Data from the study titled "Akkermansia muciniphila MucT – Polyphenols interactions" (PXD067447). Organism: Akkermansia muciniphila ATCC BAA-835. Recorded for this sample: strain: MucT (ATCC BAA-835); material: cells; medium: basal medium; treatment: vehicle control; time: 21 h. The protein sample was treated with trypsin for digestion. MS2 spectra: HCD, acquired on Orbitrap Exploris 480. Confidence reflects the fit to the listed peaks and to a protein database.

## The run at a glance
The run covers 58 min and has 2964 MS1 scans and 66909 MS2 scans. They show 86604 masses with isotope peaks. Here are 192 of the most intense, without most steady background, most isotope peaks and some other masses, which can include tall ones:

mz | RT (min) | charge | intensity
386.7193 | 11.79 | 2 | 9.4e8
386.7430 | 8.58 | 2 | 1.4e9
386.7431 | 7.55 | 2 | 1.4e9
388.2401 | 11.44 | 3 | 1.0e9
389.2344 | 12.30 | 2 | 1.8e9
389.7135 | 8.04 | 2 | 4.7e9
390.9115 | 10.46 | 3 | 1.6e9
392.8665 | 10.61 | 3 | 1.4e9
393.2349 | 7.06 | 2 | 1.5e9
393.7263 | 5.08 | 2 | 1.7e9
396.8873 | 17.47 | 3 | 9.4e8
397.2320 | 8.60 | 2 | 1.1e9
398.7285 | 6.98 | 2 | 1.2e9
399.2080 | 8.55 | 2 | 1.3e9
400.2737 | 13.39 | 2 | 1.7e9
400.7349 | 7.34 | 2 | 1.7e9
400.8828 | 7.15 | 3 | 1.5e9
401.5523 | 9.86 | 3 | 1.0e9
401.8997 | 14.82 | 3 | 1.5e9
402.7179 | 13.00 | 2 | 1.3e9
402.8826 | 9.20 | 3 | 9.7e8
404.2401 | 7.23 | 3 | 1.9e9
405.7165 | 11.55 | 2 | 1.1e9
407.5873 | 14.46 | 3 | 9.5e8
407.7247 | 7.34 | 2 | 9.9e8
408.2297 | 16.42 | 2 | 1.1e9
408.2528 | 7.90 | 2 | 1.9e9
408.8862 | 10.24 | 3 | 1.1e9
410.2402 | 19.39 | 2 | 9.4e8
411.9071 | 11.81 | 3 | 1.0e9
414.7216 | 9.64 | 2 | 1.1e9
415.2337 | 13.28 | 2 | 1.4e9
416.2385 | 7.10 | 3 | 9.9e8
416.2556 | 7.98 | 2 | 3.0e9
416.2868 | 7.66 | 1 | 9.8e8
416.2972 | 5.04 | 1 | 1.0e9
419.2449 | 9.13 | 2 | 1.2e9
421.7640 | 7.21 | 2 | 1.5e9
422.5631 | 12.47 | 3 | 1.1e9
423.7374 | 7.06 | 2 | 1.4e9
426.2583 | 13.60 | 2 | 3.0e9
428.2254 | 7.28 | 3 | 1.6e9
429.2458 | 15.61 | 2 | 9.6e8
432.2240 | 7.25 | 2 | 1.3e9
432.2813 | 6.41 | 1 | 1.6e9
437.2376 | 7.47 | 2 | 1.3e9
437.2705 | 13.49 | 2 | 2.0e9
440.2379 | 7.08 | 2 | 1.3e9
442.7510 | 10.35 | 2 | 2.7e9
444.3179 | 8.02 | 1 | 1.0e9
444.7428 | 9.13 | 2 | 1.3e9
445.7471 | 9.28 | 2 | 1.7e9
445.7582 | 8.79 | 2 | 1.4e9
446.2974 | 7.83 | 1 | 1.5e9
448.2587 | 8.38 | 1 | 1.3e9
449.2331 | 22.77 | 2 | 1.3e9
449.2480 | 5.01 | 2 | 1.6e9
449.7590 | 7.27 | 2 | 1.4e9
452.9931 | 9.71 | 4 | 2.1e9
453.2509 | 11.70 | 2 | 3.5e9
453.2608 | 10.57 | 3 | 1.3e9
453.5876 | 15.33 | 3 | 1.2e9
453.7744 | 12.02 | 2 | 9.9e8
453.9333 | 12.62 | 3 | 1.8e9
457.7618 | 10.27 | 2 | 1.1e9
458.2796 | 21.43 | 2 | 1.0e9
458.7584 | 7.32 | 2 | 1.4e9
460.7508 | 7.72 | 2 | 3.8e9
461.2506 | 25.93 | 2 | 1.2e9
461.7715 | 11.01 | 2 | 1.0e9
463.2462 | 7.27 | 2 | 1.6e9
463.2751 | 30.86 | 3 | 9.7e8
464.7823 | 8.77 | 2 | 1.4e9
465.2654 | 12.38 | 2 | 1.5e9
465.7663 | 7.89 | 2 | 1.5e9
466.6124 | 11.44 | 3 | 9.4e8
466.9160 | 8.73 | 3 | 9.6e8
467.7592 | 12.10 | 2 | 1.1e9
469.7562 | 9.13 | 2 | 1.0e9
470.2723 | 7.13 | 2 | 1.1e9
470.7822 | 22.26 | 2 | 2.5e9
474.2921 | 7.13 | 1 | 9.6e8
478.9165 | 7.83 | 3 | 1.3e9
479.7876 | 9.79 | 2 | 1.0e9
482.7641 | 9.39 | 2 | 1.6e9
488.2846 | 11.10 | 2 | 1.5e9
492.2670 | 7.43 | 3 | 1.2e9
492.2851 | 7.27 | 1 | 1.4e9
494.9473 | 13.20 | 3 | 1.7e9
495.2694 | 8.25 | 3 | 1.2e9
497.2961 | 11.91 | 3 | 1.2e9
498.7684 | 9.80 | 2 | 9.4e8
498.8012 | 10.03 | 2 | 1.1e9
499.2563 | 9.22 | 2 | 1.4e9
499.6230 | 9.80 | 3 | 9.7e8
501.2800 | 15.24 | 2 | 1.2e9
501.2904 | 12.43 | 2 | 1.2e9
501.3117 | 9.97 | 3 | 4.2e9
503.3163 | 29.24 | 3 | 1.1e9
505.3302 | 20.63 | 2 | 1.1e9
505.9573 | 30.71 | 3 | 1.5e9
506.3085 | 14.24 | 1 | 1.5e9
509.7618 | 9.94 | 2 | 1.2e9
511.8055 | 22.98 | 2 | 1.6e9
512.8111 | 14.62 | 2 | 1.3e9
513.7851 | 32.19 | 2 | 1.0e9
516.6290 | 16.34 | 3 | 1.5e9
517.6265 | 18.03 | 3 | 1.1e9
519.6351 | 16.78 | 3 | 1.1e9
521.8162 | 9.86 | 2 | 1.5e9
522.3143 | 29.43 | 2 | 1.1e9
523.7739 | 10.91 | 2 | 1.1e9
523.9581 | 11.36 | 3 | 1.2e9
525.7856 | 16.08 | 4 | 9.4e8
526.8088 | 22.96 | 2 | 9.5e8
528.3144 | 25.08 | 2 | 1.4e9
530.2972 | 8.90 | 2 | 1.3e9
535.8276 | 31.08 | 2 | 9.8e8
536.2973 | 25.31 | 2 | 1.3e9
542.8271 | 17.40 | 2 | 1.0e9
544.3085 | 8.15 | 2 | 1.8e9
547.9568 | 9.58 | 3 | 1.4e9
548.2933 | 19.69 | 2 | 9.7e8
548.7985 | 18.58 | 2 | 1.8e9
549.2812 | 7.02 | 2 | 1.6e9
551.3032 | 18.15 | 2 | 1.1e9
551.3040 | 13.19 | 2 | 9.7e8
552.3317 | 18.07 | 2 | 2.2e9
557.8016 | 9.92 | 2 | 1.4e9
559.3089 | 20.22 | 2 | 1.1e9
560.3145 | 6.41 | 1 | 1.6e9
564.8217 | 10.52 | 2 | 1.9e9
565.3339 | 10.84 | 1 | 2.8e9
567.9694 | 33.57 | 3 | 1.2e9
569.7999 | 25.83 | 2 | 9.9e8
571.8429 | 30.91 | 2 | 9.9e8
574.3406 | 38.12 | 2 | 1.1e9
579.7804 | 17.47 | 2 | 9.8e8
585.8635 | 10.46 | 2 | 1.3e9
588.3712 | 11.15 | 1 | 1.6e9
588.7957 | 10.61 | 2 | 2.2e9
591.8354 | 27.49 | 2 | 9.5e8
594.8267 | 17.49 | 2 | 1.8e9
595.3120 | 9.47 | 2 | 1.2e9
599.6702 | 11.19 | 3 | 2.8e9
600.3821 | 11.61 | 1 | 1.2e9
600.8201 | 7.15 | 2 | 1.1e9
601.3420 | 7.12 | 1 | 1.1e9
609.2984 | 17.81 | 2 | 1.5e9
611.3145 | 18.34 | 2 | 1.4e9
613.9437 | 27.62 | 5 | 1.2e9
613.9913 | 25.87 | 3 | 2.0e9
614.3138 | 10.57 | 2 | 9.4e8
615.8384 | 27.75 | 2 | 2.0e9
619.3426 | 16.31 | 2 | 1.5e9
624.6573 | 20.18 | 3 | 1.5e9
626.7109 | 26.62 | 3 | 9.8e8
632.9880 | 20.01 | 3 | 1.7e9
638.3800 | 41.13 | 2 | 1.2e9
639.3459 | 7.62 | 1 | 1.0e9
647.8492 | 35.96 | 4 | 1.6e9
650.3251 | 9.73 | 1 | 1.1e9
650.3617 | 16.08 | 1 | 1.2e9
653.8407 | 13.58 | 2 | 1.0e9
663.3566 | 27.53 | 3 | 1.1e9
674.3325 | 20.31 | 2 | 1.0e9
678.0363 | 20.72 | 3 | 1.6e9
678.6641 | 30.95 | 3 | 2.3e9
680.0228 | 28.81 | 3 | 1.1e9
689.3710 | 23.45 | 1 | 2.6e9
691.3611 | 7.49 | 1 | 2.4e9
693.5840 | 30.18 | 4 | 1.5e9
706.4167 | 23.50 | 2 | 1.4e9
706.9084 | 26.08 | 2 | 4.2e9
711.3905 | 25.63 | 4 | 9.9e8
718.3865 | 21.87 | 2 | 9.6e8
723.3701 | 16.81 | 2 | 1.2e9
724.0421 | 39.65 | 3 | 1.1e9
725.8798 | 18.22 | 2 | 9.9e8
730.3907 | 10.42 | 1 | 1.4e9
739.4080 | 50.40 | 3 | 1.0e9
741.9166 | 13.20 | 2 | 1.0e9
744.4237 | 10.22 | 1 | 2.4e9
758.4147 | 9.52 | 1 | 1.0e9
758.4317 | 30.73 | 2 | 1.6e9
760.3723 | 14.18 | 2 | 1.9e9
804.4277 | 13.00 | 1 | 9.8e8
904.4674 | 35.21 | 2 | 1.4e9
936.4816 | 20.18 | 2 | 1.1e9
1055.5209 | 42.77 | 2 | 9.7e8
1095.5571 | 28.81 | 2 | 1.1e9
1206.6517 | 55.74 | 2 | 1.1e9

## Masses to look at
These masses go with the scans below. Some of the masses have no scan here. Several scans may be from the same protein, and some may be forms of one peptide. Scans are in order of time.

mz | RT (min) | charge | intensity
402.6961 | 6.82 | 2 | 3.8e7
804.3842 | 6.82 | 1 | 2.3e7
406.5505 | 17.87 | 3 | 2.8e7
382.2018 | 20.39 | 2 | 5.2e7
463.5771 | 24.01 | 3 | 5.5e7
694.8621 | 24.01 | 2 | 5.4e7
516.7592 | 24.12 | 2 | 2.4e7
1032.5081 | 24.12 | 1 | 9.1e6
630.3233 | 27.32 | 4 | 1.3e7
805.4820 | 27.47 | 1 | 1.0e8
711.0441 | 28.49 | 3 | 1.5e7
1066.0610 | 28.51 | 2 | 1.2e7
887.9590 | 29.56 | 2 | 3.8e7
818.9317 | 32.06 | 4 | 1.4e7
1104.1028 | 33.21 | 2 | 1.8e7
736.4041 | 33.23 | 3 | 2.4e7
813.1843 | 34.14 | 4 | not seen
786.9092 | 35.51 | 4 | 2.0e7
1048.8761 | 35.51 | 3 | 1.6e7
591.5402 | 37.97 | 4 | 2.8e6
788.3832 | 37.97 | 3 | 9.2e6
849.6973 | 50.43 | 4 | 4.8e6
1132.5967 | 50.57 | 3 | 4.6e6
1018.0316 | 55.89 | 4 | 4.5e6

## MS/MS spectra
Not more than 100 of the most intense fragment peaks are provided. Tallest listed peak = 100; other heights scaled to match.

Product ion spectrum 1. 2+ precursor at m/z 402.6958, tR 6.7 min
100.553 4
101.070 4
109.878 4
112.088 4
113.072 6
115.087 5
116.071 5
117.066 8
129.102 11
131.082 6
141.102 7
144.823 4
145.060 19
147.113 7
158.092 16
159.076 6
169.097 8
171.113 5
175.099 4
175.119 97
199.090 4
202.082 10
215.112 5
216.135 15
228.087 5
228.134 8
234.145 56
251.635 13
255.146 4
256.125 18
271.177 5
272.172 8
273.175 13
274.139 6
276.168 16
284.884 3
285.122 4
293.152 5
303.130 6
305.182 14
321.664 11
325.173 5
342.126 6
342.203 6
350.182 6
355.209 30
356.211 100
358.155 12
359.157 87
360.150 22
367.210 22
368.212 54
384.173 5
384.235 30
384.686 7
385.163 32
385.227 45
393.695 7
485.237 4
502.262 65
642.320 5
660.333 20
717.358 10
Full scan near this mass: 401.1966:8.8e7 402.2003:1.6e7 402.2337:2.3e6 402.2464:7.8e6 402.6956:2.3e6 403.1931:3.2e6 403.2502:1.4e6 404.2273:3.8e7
Candidates, best first:
- SGGTPETR	high, 99%
Source protein: Glucose-6-phosphate isomerase (pgi, B2UNS2)
Peak labels:
y1	175.119
y4	502.262
y6	660.333
b2	145.060
y2	276.168
y1-NH3	158.092
y4 2+	251.635
y6-H2O 2+	321.664
b3	202.082
y7	717.358
a2	117.066
precursor-H2O 2+	393.695
b4	303.130
y5-H2O 2+	293.152
y6-H2O	642.320
b4-H2O	285.122
imm. R-NH3	112.088
y4-NH3	485.237

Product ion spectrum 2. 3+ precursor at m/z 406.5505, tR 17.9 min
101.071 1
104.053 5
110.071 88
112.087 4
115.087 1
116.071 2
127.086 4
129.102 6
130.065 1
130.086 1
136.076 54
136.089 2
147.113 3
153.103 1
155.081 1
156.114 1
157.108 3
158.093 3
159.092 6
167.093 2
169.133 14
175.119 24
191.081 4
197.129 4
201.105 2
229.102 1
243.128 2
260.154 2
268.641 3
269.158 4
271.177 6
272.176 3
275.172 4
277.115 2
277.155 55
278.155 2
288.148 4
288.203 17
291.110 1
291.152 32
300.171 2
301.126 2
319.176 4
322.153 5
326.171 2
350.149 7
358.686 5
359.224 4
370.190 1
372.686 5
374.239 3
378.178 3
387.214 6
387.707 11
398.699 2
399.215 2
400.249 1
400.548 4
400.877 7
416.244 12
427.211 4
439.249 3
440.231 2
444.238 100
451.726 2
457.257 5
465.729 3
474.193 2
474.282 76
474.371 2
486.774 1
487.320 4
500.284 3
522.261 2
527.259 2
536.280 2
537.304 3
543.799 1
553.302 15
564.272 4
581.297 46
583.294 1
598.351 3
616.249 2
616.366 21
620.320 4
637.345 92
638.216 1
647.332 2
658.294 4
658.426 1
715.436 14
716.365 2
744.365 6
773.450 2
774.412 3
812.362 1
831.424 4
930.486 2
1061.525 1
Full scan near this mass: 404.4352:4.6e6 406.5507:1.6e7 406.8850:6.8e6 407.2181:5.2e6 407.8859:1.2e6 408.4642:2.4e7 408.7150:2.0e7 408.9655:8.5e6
Candidates, best first:
- RMVGHYWLR	high, 99%
Source protein: Glucose-6-phosphate isomerase (pgi, B2UNS2)
Peak labels:
b4	444.238
y4	637.345
imm. H	110.071
y3	474.282
imm. Y	136.076
b5	581.297
b5 2+	291.152
y1	175.119
y2	288.203
a5	553.302
a4	416.244
y5 2+	387.707
int(YW)	350.149
precursor-NH3 3+	400.877
imm. W	159.092
b3	387.214
y2-NH3	271.177
b6	744.365
b6 2+	372.686
imm. M	104.053
y3-NH3	457.257
int(YW-CO)	322.153
y4 2+	319.176
a3	359.224
b2	288.148
y4-NH3	620.320
precursor-H2O 3+	400.548
y6	831.424
imm. R-NH3	112.087
b4-NH3	427.211
b5-NH3	564.272
y1-NH3	158.093
int(WL-CO)	272.176
y5	774.412
b7 2+	465.729
y1-H2O	157.108
b8 2+	522.261
a6	716.365
y7	930.486
a2	260.154
int(WL)	300.171
b3-NH3	370.190
y8	1061.525

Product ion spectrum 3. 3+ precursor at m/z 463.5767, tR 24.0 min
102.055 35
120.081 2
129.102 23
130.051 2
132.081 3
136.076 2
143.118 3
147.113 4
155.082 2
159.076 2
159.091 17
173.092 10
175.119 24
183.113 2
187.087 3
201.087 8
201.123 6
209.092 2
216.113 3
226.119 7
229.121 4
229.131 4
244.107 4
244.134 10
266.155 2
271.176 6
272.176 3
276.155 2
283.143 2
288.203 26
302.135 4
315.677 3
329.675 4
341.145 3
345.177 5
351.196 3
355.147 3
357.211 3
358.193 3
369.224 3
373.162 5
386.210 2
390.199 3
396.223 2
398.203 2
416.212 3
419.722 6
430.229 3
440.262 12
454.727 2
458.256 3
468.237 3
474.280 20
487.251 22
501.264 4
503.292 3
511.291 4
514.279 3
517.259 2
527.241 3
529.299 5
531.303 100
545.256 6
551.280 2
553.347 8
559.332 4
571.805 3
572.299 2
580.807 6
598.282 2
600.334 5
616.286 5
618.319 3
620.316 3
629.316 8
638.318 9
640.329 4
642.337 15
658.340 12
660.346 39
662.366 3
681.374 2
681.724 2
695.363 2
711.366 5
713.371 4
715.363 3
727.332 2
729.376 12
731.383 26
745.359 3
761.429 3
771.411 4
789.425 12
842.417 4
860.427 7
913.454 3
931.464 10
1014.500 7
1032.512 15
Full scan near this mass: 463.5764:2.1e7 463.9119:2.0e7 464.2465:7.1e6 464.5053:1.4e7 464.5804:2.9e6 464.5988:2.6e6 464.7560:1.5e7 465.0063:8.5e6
Candidates, best first:
- LDKTAEAEGWLR	high, 99%
Source protein: Glucose-6-phosphate isomerase (pgi, B2UNS2)
Peak labels:
y4	531.303
y5	660.346
imm. E	102.055
y6	731.383
y2	288.203
y1	175.119
y3	474.280
imm. W	159.091
y9	1032.512
y5-H2O	642.337
b7	729.376
b6	658.340
y8	931.464
int(TA)	173.092
y11 2+	638.318
int(AE)	201.087
y11-H2O 2+	629.316
y7	860.427
y9-H2O	1014.500
y10 2+	580.807
a2	201.123
y2-NH3	271.176
b7-H2O	711.366
int(DKT)	345.177
b5	529.299
b5-H2O	511.291
b6-H2O	640.329
y7-H2O	842.417
int(GW)	244.107
y3-NH3 2+	229.131
b6 2+	329.675
y6-H2O	713.371
b2	229.121
int(TAE)	302.135
y8-H2O	913.454
int(KTAE)	430.229
b3	357.211
int(GW-CO)	216.113
int(DKTA)	416.212
b4	458.256
y4-NH3	514.279
y10-H2O 2+	571.805
int(TA-H2O)	155.082
y4 2+	266.155
y10-NH3 2+	572.299

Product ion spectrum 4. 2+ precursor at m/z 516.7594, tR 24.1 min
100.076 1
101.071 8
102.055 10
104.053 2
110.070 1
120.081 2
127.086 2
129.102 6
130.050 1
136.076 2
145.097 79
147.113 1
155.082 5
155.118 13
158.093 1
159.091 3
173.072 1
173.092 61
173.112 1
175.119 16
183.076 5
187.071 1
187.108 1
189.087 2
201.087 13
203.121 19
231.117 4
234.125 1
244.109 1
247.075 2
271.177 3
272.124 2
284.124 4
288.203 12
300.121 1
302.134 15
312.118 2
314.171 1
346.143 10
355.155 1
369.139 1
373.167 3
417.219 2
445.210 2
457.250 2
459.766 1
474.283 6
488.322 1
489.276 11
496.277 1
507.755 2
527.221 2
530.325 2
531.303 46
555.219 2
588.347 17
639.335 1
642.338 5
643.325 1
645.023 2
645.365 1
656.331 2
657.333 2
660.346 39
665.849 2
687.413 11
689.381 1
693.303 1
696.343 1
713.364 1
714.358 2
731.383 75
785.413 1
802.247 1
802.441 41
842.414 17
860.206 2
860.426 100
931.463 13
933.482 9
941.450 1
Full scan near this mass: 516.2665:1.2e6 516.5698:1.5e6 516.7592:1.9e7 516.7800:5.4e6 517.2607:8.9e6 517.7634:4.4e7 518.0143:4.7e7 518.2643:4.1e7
Relative to scan 3, the neutral mass is about 356.20 Da lighter. Recurring here: scan 3's y1, y2, y3, y4, y5, y6, y7 and y8. Moved by the same mass: that scan's b5 to 173.092 (b2 here), b6 to 302.134 (b3 here).
Candidates, best first:
- TAEAEGWLR	high, 99%
Source protein: Glucose-6-phosphate isomerase (pgi, B2UNS2)
Peak labels:
y7	860.426
a2	145.097
y6	731.383
b2	173.092
y4	531.303
y5	660.346
y7-H2O	842.414
y1	175.119
b3	302.134
int(AE)	201.087
y8	931.463
y2	288.203
imm. E	102.055
y3	474.283
b2-H2O	155.082
int(AE-H2O)	183.076
y5-H2O	642.338
b3-H2O	284.124
y2-NH3	271.177
imm. W	159.091
precursor-H2O 2+	507.755
int(AEA)	272.124
y6-NH3	714.358
int(EG)	187.071
y5-NH3	643.325
int(GW)	244.109
y1-NH3	158.093
Another precursor seems to contribute: VMDVVSNLR (2+), giving b2 231.117, b3 346.143, b4 445.210, y4 489.276, y5 588.347, y6 687.413, y7 802.441, y8 933.482

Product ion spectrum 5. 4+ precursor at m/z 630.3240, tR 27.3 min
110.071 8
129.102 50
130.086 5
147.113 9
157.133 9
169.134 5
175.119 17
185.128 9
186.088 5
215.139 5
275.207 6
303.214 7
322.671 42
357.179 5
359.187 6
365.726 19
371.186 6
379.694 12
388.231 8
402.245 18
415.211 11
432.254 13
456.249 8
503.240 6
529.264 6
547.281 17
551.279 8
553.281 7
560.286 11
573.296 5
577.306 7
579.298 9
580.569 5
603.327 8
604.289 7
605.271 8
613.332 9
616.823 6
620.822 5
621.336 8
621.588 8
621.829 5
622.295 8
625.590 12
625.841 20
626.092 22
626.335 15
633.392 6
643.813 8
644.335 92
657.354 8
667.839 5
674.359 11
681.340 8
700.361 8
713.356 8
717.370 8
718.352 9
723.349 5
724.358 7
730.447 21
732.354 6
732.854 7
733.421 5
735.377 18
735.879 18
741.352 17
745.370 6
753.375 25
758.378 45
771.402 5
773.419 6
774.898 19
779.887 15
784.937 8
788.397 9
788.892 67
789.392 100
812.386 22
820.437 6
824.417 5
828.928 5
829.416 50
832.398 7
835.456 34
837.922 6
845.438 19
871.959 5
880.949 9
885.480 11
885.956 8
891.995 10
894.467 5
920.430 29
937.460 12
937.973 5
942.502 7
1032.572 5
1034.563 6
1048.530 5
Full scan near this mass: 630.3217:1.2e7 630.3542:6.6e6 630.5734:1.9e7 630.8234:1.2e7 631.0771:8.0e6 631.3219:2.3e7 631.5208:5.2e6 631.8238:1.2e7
Candidates, best first:
- IDRAFADMKALESGAIANPDEKR	high, 99%
Source protein: Glucose-6-phosphate isomerase (pgi, B2UNS2)
Peak labels:
b7	789.392
y5	644.335
b15 2+	788.892
y7	829.416
y6	758.378
y5 2+	322.671
b8	920.430
b14 2+	753.375
y7-NH3	812.386
b16 2+	845.438
y14 2+	735.879
y4	547.281
y1	175.119
y6-NH3	741.352
b15-H2O 2+	779.887
y5-H2O	626.335
y3	432.254
y6 2+	379.694
b10 2+	560.286
y7 2+	415.211
b6	674.359
y11 2+	579.298
int(AL-CO)	157.133
b17 2+	880.949
int(AL)	185.128
y12 2+	643.813
b12 2+	681.340
b10-H2O 2+	551.279
b4	456.249
b5	603.327
y13 2+	700.361
y2	303.214
y16 3+	577.306
y8	942.502
b11 2+	616.823
y4-H2O	529.264
y6-NH3 2+	371.186
b17-H2O 2+	871.959
b9	1048.530
y21 4+	573.296
b18 2+	937.973
int(AN)	186.088
Another precursor seems to contribute: QAHIGDIITCHIRESIPTASVKK (4+), giving y1 147.113, y2 275.207, b6 622.295, y6 633.392, y7 730.447, b7 735.377

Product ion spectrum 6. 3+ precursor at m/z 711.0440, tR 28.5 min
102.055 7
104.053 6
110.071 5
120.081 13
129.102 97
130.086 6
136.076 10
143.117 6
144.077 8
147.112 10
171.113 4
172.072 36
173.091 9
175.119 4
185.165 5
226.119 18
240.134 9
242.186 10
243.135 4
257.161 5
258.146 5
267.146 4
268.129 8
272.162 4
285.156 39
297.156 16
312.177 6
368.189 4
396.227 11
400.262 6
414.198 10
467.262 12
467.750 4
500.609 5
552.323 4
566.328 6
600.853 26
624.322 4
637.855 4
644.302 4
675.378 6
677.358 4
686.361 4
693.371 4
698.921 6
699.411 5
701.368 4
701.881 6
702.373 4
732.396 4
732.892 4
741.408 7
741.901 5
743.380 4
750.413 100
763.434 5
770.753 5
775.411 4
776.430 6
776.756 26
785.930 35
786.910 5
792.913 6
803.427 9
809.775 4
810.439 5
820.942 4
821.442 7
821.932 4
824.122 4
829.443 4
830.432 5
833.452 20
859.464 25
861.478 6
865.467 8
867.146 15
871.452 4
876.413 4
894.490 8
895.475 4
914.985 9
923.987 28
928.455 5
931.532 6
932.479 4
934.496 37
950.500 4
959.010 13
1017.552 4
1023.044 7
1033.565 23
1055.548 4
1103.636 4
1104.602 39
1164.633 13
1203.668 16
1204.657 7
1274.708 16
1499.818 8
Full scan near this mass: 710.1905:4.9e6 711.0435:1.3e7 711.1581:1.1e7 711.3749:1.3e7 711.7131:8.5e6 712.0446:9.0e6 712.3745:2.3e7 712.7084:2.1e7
Candidates, best first:
- NGLEFAPQAVAVTGTGSRLDK	high, 99%
Source protein: Glucose-6-phosphate isomerase (pgi, B2UNS2)
Peak labels:
y15 2+	750.413
y1-H2O	129.102
y11	1104.602
b3	285.156
y9	934.496
b2	172.072
y16 2+	785.930
y18 2+	923.987
y17 2+	859.464
y10	1033.565
y8	833.452
int(PQ)	226.119
y13	1274.708
int(APQ)	297.156
y12	1203.668
imm. F	120.081
int(PQAVA)	467.262
int(PQAV)	396.227
b4	414.198
y1	147.112
y18-H2O 2+	914.985
int(VTG-H2O)	240.134
a2	144.077
b3-NH3	268.129
y15	1499.818
imm. E	102.055
y15-H2O 2+	741.408
y14 2+	701.881
int(PQAVAV)	566.328
y6	675.378
y1-NH3	130.086
int(GL-CO)	143.117
y7	776.430
y15-NH3 2+	741.901
int(VTG)	258.146
a3	257.161
b9	928.455
b3-H2O	267.146
y9 2+	467.750
int(LE)	243.135
y13 2+	637.855
int(AVT)	272.162
int(GL)	171.113
y14-NH3 2+	693.371

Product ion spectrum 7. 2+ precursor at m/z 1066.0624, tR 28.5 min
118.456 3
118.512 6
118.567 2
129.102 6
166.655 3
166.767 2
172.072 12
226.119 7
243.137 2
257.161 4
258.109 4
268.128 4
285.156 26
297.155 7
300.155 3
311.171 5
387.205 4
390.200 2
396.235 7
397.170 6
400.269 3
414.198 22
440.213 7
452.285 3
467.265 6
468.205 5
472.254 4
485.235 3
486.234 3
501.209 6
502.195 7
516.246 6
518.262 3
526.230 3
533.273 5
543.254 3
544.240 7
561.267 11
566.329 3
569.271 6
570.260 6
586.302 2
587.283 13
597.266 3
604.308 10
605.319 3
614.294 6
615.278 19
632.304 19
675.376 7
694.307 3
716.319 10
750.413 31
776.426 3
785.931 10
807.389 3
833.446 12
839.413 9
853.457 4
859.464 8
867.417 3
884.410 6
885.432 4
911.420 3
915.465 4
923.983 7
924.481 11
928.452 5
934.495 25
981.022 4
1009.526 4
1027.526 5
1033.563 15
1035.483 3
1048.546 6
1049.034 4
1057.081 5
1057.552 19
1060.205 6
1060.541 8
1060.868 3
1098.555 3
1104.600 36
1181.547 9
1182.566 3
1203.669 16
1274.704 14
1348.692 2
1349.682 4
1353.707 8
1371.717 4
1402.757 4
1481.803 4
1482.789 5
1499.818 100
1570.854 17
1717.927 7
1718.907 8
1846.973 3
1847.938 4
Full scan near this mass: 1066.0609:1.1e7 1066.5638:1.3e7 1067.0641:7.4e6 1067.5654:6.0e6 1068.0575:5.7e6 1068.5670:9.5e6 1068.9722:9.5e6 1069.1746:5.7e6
Same neutral mass as scan 6, at another charge and at about the same time. The peaks in common include scan 6's y11, y12, y13, y15, y15 2+, y16 2+, y17 2+ and y18 2+.
Candidates, best first:
- NGLEFAPQAVAVTGTGSRLDK	high, 99%
Source protein: Glucose-6-phosphate isomerase (pgi, B2UNS2)
Peak labels:
y15	1499.818
y11	1104.600
y15 2+	750.413
b3	285.156
y9	934.495
b4	414.198
b6	632.304
b6-NH3	615.278
precursor-NH3 2+	1057.552
y16	1570.854
y12	1203.669
y10	1033.563
y13	1274.704
b2	172.072
y8	833.446
b5	561.267
y18 2+ 13C	924.481
y16 2+	785.931
a6	604.308
y17 2+	859.464
y18 2+	923.983
int(PQ)	226.119
b5-NH3	544.240
y17	1717.927
y6	675.376
int(APQ)	297.155
b6-H2O	614.294
y1-H2O	129.102
b4-NH3	397.170
a5	533.273
y15-NH3	1482.789
b9	928.452
b10	1027.526
y18-NH3 2+	915.465
b3-NH3	268.128
y14	1402.757
int(SRLD)	472.254
a3	257.161
y15-H2O	1481.803
int(PQAVAV)	566.329
y18	1846.973
b5-H2O	543.254
b11	1098.555
int(GLE)	300.155
b9-NH3	911.420
y7	776.426
int(LEF)	390.200

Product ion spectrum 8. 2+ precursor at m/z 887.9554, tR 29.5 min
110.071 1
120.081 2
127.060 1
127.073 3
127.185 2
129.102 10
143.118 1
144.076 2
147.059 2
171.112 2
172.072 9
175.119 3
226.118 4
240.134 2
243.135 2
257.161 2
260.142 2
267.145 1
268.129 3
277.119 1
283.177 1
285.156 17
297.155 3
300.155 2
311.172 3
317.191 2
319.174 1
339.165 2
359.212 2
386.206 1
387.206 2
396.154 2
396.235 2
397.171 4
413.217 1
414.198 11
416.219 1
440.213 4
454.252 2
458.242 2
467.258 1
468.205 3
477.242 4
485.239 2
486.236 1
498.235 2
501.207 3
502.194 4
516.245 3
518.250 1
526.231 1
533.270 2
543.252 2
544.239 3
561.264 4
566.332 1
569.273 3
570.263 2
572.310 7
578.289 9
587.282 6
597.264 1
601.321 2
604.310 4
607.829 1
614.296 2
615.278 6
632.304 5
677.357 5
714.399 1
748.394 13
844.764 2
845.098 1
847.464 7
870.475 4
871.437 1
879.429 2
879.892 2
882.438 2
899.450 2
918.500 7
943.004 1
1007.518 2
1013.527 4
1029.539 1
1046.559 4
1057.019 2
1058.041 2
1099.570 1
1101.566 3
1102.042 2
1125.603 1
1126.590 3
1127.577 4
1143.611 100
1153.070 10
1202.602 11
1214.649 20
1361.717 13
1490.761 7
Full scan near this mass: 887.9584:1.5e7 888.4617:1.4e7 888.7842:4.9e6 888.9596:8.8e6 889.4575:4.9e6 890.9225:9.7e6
Relative to scan 6, this peptide measures about 356.21 Da lighter. Recurring here: that scan's b2, b3 and b4. Shifted by that mass: that scan's y8 to 477.242 (y5 here), y9 to 578.289 (y6 here), y10 to 677.357 (y7 here), y11 to 748.394 (y8 here), y12 to 847.464 (y9 here).
Candidates, best first:
- NGLEFAPQAVAVTGTGSR	high, 99%
Source protein: Glucose-6-phosphate isomerase (pgi, B2UNS2)
Peak labels:
y12	1143.611
y13	1214.649
b3	285.156
y14	1361.717
y8	748.394
b4	414.198
y6	578.289
b2	172.072
y10	918.500
y9	847.464
y12 2+	572.310
y15	1490.761
b6-NH3	615.278
y7	677.357
b6	632.304
y5	477.242
b4-NH3	397.171
a6	604.310
b5	561.264
int(PQ)	226.118
y11	1046.559
b5-NH3	544.239
b3-NH3	268.129
y12-NH3	1126.590
y1	175.119
int(APQ)	297.155
a3	257.161
imm. F	120.081
b6-H2O	614.296
int(GLE)	300.155
int(LE)	243.135
int(GL)	171.112
a5	533.270
b5-H2O	543.252
a2	144.076
int(EF)	277.119
int(PQAVA)	467.258
y12-H2O	1125.603
int(GL-CO)	143.118
y3	319.174
y13 2+	607.829
b3-H2O	267.145
a4	386.206
y11-NH3	1029.539
int(PQAVAV)	566.332

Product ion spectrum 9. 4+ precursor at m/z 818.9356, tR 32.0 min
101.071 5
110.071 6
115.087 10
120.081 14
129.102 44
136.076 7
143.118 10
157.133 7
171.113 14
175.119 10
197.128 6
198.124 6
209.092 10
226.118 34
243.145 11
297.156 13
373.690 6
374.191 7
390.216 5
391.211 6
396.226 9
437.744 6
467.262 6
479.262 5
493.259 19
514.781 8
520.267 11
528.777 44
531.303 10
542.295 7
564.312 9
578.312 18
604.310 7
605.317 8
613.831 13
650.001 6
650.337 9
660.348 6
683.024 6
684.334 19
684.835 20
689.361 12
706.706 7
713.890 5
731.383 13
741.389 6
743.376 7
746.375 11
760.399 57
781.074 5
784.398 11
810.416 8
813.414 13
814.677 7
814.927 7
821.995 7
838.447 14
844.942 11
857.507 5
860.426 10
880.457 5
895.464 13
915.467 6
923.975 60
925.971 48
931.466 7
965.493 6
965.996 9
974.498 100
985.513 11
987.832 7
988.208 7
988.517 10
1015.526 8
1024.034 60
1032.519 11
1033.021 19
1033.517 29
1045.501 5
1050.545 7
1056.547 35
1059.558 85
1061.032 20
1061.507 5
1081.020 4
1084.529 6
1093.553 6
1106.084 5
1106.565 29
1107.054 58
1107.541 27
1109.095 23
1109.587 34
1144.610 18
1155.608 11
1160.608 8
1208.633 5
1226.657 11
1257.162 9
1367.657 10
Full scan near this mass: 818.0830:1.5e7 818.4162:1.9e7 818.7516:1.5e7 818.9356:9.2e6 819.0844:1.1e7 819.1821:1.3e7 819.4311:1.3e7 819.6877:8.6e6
Compared with scan 3, the neutral mass is about 1884.01 Da heavier. The peaks in common include that scan's y1, y4, y5, y6, y7, y8 and y9.
Candidates, best first:
- KNGLEFAPQAVAVTGTGSRLDKTAEAEGWLR	high, 99%
Source protein: Glucose-6-phosphate isomerase (pgi, B2UNS2)
Peak labels:
y18 2+	974.498
y20 2+	1059.558
y19 2+	1024.034
y17 2+	923.975
b7	760.399
b10 2+	528.777
b10	1056.547
y21 2+ 13C	1109.587
b2-NH3	226.118
y21 2+	1109.095
b9 2+	493.259
b11 2+	578.312
y22 2+	1144.610
y24 3+	838.447
int(GL)	171.113
imm. F	120.081
b12 2+	613.831
int(APQ)	297.156
y16 2+	895.464
y6	731.383
b6	689.361
b2	243.145
b11	1155.608
b9	985.513
y15 2+	844.942
y9	1032.519
b12	1226.657
b10-NH3 2+	520.267
y7	860.426
y1	175.119
y4	531.303
int(GL-CO)	143.118
y24 2+	1257.162
y18-H2O 2+ 13C	965.996
y18 3+ 13C	650.337
b4-NH3	396.226
y19-NH3 2+	1015.526
b12-NH3 2+	605.317
y10	1160.608
precursor-NH3 4+ 13C	814.927
b7-NH3	743.376
precursor-NH3 4+	814.677
y8	931.466
b5	542.295
y20 3+	706.706
y20-H2O 2+	1050.545
y18-H2O 2+	965.493
y18 3+	650.001
y19 3+	683.024
y17-NH3 2+	915.467
int(PQAVA)	467.262
y5	660.348
b4-H2O 2+	198.124
imm. Q	101.071
y23 2+	1208.633
b14 2+	713.890

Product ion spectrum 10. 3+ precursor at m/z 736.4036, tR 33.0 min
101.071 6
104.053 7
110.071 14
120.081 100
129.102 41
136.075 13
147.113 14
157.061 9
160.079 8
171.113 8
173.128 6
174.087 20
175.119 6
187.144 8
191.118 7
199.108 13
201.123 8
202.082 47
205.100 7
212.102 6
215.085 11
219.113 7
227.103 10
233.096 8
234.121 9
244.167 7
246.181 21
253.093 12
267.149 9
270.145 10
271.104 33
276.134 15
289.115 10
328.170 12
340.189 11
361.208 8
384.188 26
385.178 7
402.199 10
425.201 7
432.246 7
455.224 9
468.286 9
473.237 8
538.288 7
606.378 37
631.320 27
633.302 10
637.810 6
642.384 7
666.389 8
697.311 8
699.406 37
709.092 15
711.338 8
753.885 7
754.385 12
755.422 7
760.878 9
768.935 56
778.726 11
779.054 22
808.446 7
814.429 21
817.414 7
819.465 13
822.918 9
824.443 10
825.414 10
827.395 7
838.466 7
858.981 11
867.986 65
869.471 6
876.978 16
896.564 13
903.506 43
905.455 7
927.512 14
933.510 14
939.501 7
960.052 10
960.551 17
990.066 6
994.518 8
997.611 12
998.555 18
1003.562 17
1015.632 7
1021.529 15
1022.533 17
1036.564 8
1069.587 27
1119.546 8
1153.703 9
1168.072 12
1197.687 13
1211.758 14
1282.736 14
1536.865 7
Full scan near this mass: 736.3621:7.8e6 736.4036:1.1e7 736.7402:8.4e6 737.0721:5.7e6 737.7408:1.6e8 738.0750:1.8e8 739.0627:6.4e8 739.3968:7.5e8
Candidates, best first:
- NSSLAPTPELKAAIDGPLADVK	high, 99%
Source protein: Glucose-6-phosphate isomerase (pgi, B2UNS2)
Peak labels:
y17 2+	867.986
y15 2+	768.935
b2	202.082
y18 2+	903.506
y1-H2O	129.102
y7	699.406
b3-H2O	271.104
y11	1069.587
b4-H2O	384.188
y8	814.429
y2	246.181
a2	174.087
y10	998.555
y20 2+	1003.562
b21-NH3 2+	1022.533
y19 2+ 13C	960.551
y1	147.113
y9	927.512
y12	1197.687
y16 2+	819.465
int(PT)	199.108
int(PEL)	340.189
y17-H2O 2+	858.981
y19 2+	960.052
int(APT)	270.145
int(PE)	227.103
b4	402.199
b3	289.115
int(PELK)	468.286
b5-H2O	455.224
b5	473.237
int(PT-CO)	171.113
int(SL)	201.123
y3	361.208
y15	1536.865
y4	432.246
y6	642.384
int(PTPEL)	538.288
int(PTPE)	425.201
int(SL-CO)	173.128

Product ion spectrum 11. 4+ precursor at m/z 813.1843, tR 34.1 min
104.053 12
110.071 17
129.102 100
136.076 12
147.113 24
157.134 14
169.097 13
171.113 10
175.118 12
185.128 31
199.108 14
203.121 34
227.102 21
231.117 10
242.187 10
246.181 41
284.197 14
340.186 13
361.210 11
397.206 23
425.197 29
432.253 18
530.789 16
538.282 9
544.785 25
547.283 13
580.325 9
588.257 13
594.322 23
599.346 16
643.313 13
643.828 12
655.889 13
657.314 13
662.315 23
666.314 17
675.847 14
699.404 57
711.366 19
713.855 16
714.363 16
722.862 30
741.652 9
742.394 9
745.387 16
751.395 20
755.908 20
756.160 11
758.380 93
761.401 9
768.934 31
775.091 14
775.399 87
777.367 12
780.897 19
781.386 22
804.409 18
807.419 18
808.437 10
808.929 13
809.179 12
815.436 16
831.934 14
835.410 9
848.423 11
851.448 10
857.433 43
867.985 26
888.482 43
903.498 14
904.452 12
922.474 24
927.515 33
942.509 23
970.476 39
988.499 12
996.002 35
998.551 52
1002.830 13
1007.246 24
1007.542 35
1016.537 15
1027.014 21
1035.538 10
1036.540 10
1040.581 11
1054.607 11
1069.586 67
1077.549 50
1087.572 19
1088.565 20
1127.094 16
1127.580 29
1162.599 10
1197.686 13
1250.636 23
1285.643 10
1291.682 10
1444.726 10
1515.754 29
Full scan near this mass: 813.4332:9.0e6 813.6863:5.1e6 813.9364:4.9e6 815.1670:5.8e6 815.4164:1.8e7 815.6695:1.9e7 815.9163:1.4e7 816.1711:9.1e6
Against scan 10, the neutral mass is about 1042.52 Da heavier. Recurring here: scan 10's y7, y9, y10, y11, y12, y15 2+, y17 2+ and y18 2+. Shifted by that mass: that scan's b4 to 1444.726 (b12 here), b5 to 1515.754 (b13 here).
Candidates, best first:
- MVGHYWLRNSSLAPTPELKAAIDGPLADVK	high, 99%
Source protein: Glucose-6-phosphate isomerase (pgi, B2UNS2)
Peak labels:
y1-H2O	129.102
b13 2+	758.380
y11	1069.586
y7	699.404
y10	998.551
b15 2+	857.433
y2	246.181
b17 2+	970.476
a2	203.121
y9	927.515
y15 2+	768.934
int(LA)	185.128
b12 2+	722.862
b4	425.197
b13	1515.754
y17 2+	867.985
y1	147.113
int(PLAD)	397.206
y26 3+	942.509
b18 2+	1027.014
int(PE)	227.102
b20 3+	751.395
b11 2+	666.314
imm. H	110.071
b12-H2O 2+ 13C	714.363
y12 2+	599.346
b12-H2O 2+	713.855
int(LA-CO)	157.134
y18 2+	903.498
int(PT)	199.108
y12	1197.686
b11-H2O 2+	657.314
int(AP)	169.097
int(PEL)	340.186
y13 2+	655.889
precursor-NH3 4+	808.929
b5	588.257
precursor-NH3 4+ 13C	809.179
imm. Y	136.076
imm. M	104.053
y3	361.210
b15-H2O 2+	848.423
int(LK)	242.187
int(PT-CO)	171.113
b12	1444.726
b2	231.117

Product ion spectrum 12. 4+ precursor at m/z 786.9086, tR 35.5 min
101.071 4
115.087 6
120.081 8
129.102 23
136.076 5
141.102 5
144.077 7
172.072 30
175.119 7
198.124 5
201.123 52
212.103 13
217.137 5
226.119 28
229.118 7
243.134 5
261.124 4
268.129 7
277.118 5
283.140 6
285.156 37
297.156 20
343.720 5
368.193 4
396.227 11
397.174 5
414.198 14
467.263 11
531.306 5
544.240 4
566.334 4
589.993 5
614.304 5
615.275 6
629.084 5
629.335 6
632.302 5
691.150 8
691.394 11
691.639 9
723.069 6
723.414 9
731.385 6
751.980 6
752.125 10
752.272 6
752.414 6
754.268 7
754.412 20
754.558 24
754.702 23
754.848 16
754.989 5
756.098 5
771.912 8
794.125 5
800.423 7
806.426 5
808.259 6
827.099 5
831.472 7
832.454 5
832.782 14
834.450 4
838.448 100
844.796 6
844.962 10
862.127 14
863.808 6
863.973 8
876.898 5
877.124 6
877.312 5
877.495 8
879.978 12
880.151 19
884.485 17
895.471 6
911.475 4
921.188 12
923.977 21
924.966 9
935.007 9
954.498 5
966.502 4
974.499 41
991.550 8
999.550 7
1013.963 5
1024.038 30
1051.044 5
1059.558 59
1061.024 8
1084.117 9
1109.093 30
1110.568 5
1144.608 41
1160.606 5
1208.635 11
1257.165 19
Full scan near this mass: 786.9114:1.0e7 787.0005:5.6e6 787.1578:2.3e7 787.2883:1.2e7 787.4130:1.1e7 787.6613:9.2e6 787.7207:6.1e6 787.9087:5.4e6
Compared with scan 9, this peptide measures about 128.11 Da lighter. Recurring here: that scan's y18 2+, y19 2+, y20 2+, y21 2+, y22 2+, y23 2+, y24 2+ and y24 3+. Shifted by that mass: that scan's b5 to 414.198 (b4 here), b7 to 632.302 (b6 here).
Candidates, best first:
- NGLEFAPQAVAVTGTGSRLDKTAEAEGWLR	high, 99%
Source protein: Glucose-6-phosphate isomerase (pgi, B2UNS2)
Peak labels:
y24 3+	838.448
y20 2+	1059.558
int(VT)	201.123
y18 2+	974.499
y22 2+	1144.608
b3	285.156
y19 2+	1024.038
y21 2+	1109.093
b2	172.072
int(PQ)	226.119
y17 2+	923.977
int(APQ)	297.156
y24 2+	1257.165
y25 3+	862.127
b4	414.198
int(PQAV)	396.227
y23 2+	1208.635
int(PQAVA)	467.263
imm. F	120.081
b3-NH3	268.129
a2	144.077
y1	175.119
int(LD)	229.118
b6-NH3	615.275
y16 2+	895.471
y6	731.385
y10	1160.606
b6	632.302
y4	531.306
b4-NH3	397.174
int(LE)	243.134
int(EF)	277.118
y20-NH3 2+	1051.044
int(PQ-CO)	198.124
b6-H2O	614.304
imm. Q	101.071
b5-NH3	544.240
int(PQAVAV)	566.334
int(APQA)	368.193

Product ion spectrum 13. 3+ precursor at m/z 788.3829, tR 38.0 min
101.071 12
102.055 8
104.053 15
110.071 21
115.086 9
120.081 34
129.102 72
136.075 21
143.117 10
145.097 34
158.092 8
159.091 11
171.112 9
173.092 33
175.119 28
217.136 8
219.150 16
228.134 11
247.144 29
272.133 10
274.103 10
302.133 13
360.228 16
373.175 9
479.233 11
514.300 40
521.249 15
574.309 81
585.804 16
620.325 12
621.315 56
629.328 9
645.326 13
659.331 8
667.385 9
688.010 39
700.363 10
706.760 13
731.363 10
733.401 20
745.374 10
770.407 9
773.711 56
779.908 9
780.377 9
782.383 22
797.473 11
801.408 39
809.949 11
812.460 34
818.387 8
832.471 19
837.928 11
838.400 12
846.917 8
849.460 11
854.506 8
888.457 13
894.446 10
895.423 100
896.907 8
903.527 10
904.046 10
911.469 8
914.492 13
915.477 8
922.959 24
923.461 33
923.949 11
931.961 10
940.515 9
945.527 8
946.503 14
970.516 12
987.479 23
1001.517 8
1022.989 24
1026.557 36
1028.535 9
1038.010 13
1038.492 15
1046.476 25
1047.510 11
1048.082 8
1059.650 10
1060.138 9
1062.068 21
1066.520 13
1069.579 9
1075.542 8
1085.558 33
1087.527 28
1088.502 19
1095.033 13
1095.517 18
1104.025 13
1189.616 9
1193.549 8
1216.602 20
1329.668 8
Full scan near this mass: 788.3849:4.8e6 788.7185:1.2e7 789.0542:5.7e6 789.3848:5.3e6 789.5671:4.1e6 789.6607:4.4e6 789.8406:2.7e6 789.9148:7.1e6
Relative to scan 4, the neutral mass is about 1330.62 Da heavier. Recurring here: scan 4's b2, b3 and y1.
Candidates, best first:
- TAEAEGWLRRFPMEDWVGGR	high, 99%
Source protein: Glucose-6-phosphate isomerase (pgi, B2UNS2)
Peak labels:
b15 2+	895.423
y5	574.309
y17 3+	688.010
y13-NH3 2+	801.408
imm. F	120.081
a2	145.097
y15-NH3 2+ 13C	923.461
b2	173.092
y18-NH3 2+	1087.527
y1	175.119
y9	1046.476
y17-NH3 2+	1022.989
y15-NH3 2+	922.959
y16-NH3 2+	987.479
precursor-H2O 3+	782.383
b10 2+	585.804
imm. M	104.053
b19 2+	1095.033
b17 2+	1038.010
b18 2+	1066.520
b3	302.133
imm. W	159.091
y3-NH3	272.133
y14-NH3 2+	894.446
b4	373.175
imm. E	102.055
y7	818.387
y1-NH3	158.092
b11 2+	659.331
y10	1193.549

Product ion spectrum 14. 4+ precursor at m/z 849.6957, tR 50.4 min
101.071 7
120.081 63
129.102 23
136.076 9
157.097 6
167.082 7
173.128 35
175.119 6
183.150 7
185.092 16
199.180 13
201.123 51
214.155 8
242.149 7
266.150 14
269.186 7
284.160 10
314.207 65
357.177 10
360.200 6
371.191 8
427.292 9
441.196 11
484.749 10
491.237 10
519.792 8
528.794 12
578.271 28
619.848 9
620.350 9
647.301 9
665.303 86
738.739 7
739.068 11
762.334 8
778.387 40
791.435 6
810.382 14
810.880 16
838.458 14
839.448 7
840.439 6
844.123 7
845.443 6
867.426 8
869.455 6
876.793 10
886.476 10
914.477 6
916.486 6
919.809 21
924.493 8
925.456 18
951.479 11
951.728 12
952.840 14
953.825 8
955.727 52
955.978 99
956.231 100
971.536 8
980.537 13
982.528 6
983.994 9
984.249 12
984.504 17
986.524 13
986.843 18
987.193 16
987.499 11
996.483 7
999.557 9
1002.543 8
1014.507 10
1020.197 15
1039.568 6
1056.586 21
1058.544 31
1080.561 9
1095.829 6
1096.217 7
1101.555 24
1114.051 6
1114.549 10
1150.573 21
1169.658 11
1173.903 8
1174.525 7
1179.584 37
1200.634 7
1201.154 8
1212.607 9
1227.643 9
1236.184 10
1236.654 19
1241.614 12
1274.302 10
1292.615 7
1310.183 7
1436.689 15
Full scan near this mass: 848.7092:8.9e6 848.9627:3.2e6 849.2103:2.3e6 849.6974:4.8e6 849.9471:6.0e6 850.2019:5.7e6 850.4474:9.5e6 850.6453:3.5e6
Candidates, best first:
- QLVRYPELGISLDFSKLPLDDAFLSSMQGR	high, 99%
Source protein: Glucose-6-phosphate isomerase (pgi, B2UNS2)
Peak labels:
y6	665.303
int(ISL)	314.207
imm. F	120.081
y7	778.387
y5	578.271
b9	1056.586
y8	925.456
y13	1436.689
b17 2+	980.537
b9 2+	528.794
b10	1169.658
int(PLDD)	441.196
y4	491.237
b7	886.476
b22 2+	1236.184
y20 2+ 13C	1114.549
y6-H2O	647.301
b11-NH3 2+	620.350
b11-H2O 2+	619.848
b22-NH3 2+	1227.643
imm. Y	136.076
b8	999.557
b9-H2O 2+	519.792
b17-H2O 2+	971.536
a2	214.155
y15 2+	839.448
b21 2+	1200.634
a1	101.071
b2	242.149
y9	996.483
y3	360.200
y20 2+	1114.051
b7-NH3	869.455
b8-NH3	982.528
b9-NH3	1039.568
y1	175.119
precursor-NH3 4+	845.443

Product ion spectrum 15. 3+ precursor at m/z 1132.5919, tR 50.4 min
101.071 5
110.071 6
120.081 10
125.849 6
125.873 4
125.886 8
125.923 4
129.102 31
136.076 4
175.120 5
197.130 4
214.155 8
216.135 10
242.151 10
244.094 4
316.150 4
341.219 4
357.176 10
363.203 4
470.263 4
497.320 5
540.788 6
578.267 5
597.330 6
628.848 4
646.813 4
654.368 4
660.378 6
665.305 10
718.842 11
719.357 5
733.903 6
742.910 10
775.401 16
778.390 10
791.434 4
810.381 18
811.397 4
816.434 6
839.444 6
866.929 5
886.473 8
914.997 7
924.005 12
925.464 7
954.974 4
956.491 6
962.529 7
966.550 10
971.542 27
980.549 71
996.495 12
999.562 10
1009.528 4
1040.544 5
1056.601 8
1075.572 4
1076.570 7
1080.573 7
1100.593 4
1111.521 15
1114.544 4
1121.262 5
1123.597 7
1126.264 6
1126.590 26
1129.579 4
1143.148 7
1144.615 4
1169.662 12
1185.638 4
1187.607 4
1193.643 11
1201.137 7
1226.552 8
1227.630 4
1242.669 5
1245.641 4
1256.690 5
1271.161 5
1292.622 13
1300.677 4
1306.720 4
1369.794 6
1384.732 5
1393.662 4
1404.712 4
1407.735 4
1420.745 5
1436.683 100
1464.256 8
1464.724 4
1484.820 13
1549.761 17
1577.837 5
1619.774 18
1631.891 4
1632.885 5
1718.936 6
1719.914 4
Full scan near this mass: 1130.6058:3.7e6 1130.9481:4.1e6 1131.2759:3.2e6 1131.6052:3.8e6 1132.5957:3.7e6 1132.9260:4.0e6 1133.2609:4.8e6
Same neutral mass as scan 14, at another charge and at about the same time. Recurring here: that scan's y1, y5, y6, y7, y8, y9, y13 and y15 2+.
Candidates, best first:
- QLVRYPELGISLDFSKLPLDDAFLSSMQGR	fairly high, 95%
Source protein: Glucose-6-phosphate isomerase (pgi, B2UNS2)
Peak labels:
y13	1436.683
b17 2+	980.549
b17-H2O 2+	971.542
precursor-H2O 3+	1126.590
y14	1549.761
y14 2+	775.401
y10	1111.521
b13	1484.820
b10	1169.662
y9	996.495
b16 2+	924.005
y13 2+	718.842
int(SK)	216.135
b13 2+	742.910
b8	999.562
y7	778.390
imm. F	120.081
y6	665.305
b2	242.151
y11	1226.552
b7	886.473
a2	214.155
b9	1056.601
b20 2+	1143.148
y8	925.464
b16-H2O 2+	914.997
b15	1718.936
b13-H2O 2+	733.903
b5	660.378
y15 2+	839.444
y17 2+	956.491
b12	1369.794
b14 2+	816.434
b14 13C	1632.885
b4	497.320
y1	175.120
a1	101.071
b11	1256.690
y28 2+	1577.837
y5	578.267
b23-H2O 2+	1300.677
int(SLD)	316.150
b14	1631.891
b11 2+	628.848
int(FSK)	363.203
imm. Y	136.076
b22-NH3 2+	1227.630
b3	341.219

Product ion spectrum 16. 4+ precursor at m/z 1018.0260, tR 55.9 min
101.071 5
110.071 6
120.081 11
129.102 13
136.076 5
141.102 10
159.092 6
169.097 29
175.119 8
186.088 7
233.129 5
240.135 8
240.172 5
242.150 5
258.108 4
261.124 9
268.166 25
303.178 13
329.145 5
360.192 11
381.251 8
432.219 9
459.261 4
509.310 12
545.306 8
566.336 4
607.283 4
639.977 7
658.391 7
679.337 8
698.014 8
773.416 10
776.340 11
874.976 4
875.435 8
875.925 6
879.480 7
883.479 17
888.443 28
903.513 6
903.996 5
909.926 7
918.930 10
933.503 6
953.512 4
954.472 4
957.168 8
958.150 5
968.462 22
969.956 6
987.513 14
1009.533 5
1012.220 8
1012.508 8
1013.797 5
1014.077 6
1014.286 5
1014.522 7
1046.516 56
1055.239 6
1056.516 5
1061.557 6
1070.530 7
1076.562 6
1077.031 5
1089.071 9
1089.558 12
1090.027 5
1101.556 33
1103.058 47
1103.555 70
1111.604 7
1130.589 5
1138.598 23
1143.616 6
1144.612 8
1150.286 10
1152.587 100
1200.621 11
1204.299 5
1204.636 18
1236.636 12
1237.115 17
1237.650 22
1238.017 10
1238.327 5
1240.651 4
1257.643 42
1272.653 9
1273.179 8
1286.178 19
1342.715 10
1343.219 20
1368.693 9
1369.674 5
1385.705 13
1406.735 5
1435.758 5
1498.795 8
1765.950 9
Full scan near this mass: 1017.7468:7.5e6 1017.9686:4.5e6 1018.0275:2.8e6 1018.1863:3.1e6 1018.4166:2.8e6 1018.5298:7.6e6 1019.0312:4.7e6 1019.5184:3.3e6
Candidates, best first:
- RFPMEDWVGGRTSVMSVVGLVPAVLQGVNVDDLLEGAR	fairly high, 90%
Source protein: Glucose-6-phosphate isomerase (pgi, B2UNS2)
Peak labels:
b21 2+	1152.587
b20 2+ 13C	1103.555
b19 2+	1046.516
b20 2+	1103.058
y12	1257.643
y10	1101.556
int(PA)	169.097
y8	888.443
int(VPA)	268.166
b17 2+	968.462
b25 2+ 13C	1343.219
b24 2+	1286.178
y17 2+	883.479
y9	987.513
y3	303.178
y13	1385.705
int(PAVLQ)	509.310
b23 2+	1236.636
b6	776.340
y11	1200.621
imm. F	120.081
int(PA-CO)	141.102
b25 2+	1342.715
b16 2+	918.930
y7	773.416
y13-NH3	1368.693
y4	432.219
y17	1765.950
y14	1498.795
y1	175.119
y5	545.306
b27 3+	957.168
int(LVPA)	381.251
b19 3+	698.014
y6	658.391
b16-H2O 2+	909.926
int(QG)	186.088
imm. W	159.092
int(LQ)	242.150
imm. Q	101.071
b26 2+	1406.735
int(NVD)	329.145
int(EGA)	258.108

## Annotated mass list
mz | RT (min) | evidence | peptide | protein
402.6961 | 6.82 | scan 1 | SGGTPETR | pgi
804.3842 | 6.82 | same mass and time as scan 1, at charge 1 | SGGTPETR | pgi
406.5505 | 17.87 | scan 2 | RMVGHYWLR | pgi
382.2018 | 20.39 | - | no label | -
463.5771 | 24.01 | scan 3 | LDKTAEAEGWLR | pgi
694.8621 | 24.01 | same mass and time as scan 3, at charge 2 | LDKTAEAEGWLR | pgi
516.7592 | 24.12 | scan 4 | TAEAEGWLR | pgi
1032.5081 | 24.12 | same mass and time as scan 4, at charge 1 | TAEAEGWLR | pgi
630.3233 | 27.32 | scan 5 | IDRAFADMKALESGAIANPDEKR | pgi
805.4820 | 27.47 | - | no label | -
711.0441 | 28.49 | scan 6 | NGLEFAPQAVAVTGTGSRLDK | pgi
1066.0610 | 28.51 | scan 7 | NGLEFAPQAVAVTGTGSRLDK | pgi
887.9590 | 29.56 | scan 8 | NGLEFAPQAVAVTGTGSR | pgi
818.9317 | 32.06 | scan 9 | KNGLEFAPQAVAVTGTGSRLDKTAEAEGWLR | pgi
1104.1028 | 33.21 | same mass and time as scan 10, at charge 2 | NSSLAPTPELKAAIDGPLADVK | pgi
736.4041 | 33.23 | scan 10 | NSSLAPTPELKAAIDGPLADVK | pgi
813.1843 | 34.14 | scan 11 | MVGHYWLRNSSLAPTPELKAAIDGPLADVK | pgi
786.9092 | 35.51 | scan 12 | NGLEFAPQAVAVTGTGSRLDKTAEAEGWLR | pgi
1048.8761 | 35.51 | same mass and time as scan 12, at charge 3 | NGLEFAPQAVAVTGTGSRLDKTAEAEGWLR | pgi
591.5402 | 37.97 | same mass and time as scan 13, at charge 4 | TAEAEGWLRRFPMEDWVGGR | pgi
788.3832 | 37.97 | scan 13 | TAEAEGWLRRFPMEDWVGGR | pgi
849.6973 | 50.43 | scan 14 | QLVRYPELGISLDFSKLPLDDAFLSSMQGR | pgi
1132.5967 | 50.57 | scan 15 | QLVRYPELGISLDFSKLPLDDAFLSSMQGR | pgi
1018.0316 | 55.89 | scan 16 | RFPMEDWVGGRTSVMSVVGLVPAVLQGVNVDDLLEGAR | pgi

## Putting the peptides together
- Scans 1, 2, 3, 4, 5, 6, 7, 8, 9, 10, 11, 12, 13, 14, 15 and 16: 14 peptides of Glucose-6-phosphate isomerase (pgi, B2UNS2). These scans cover residues 10-92, 171-178 and 190-258 of its 515 residues.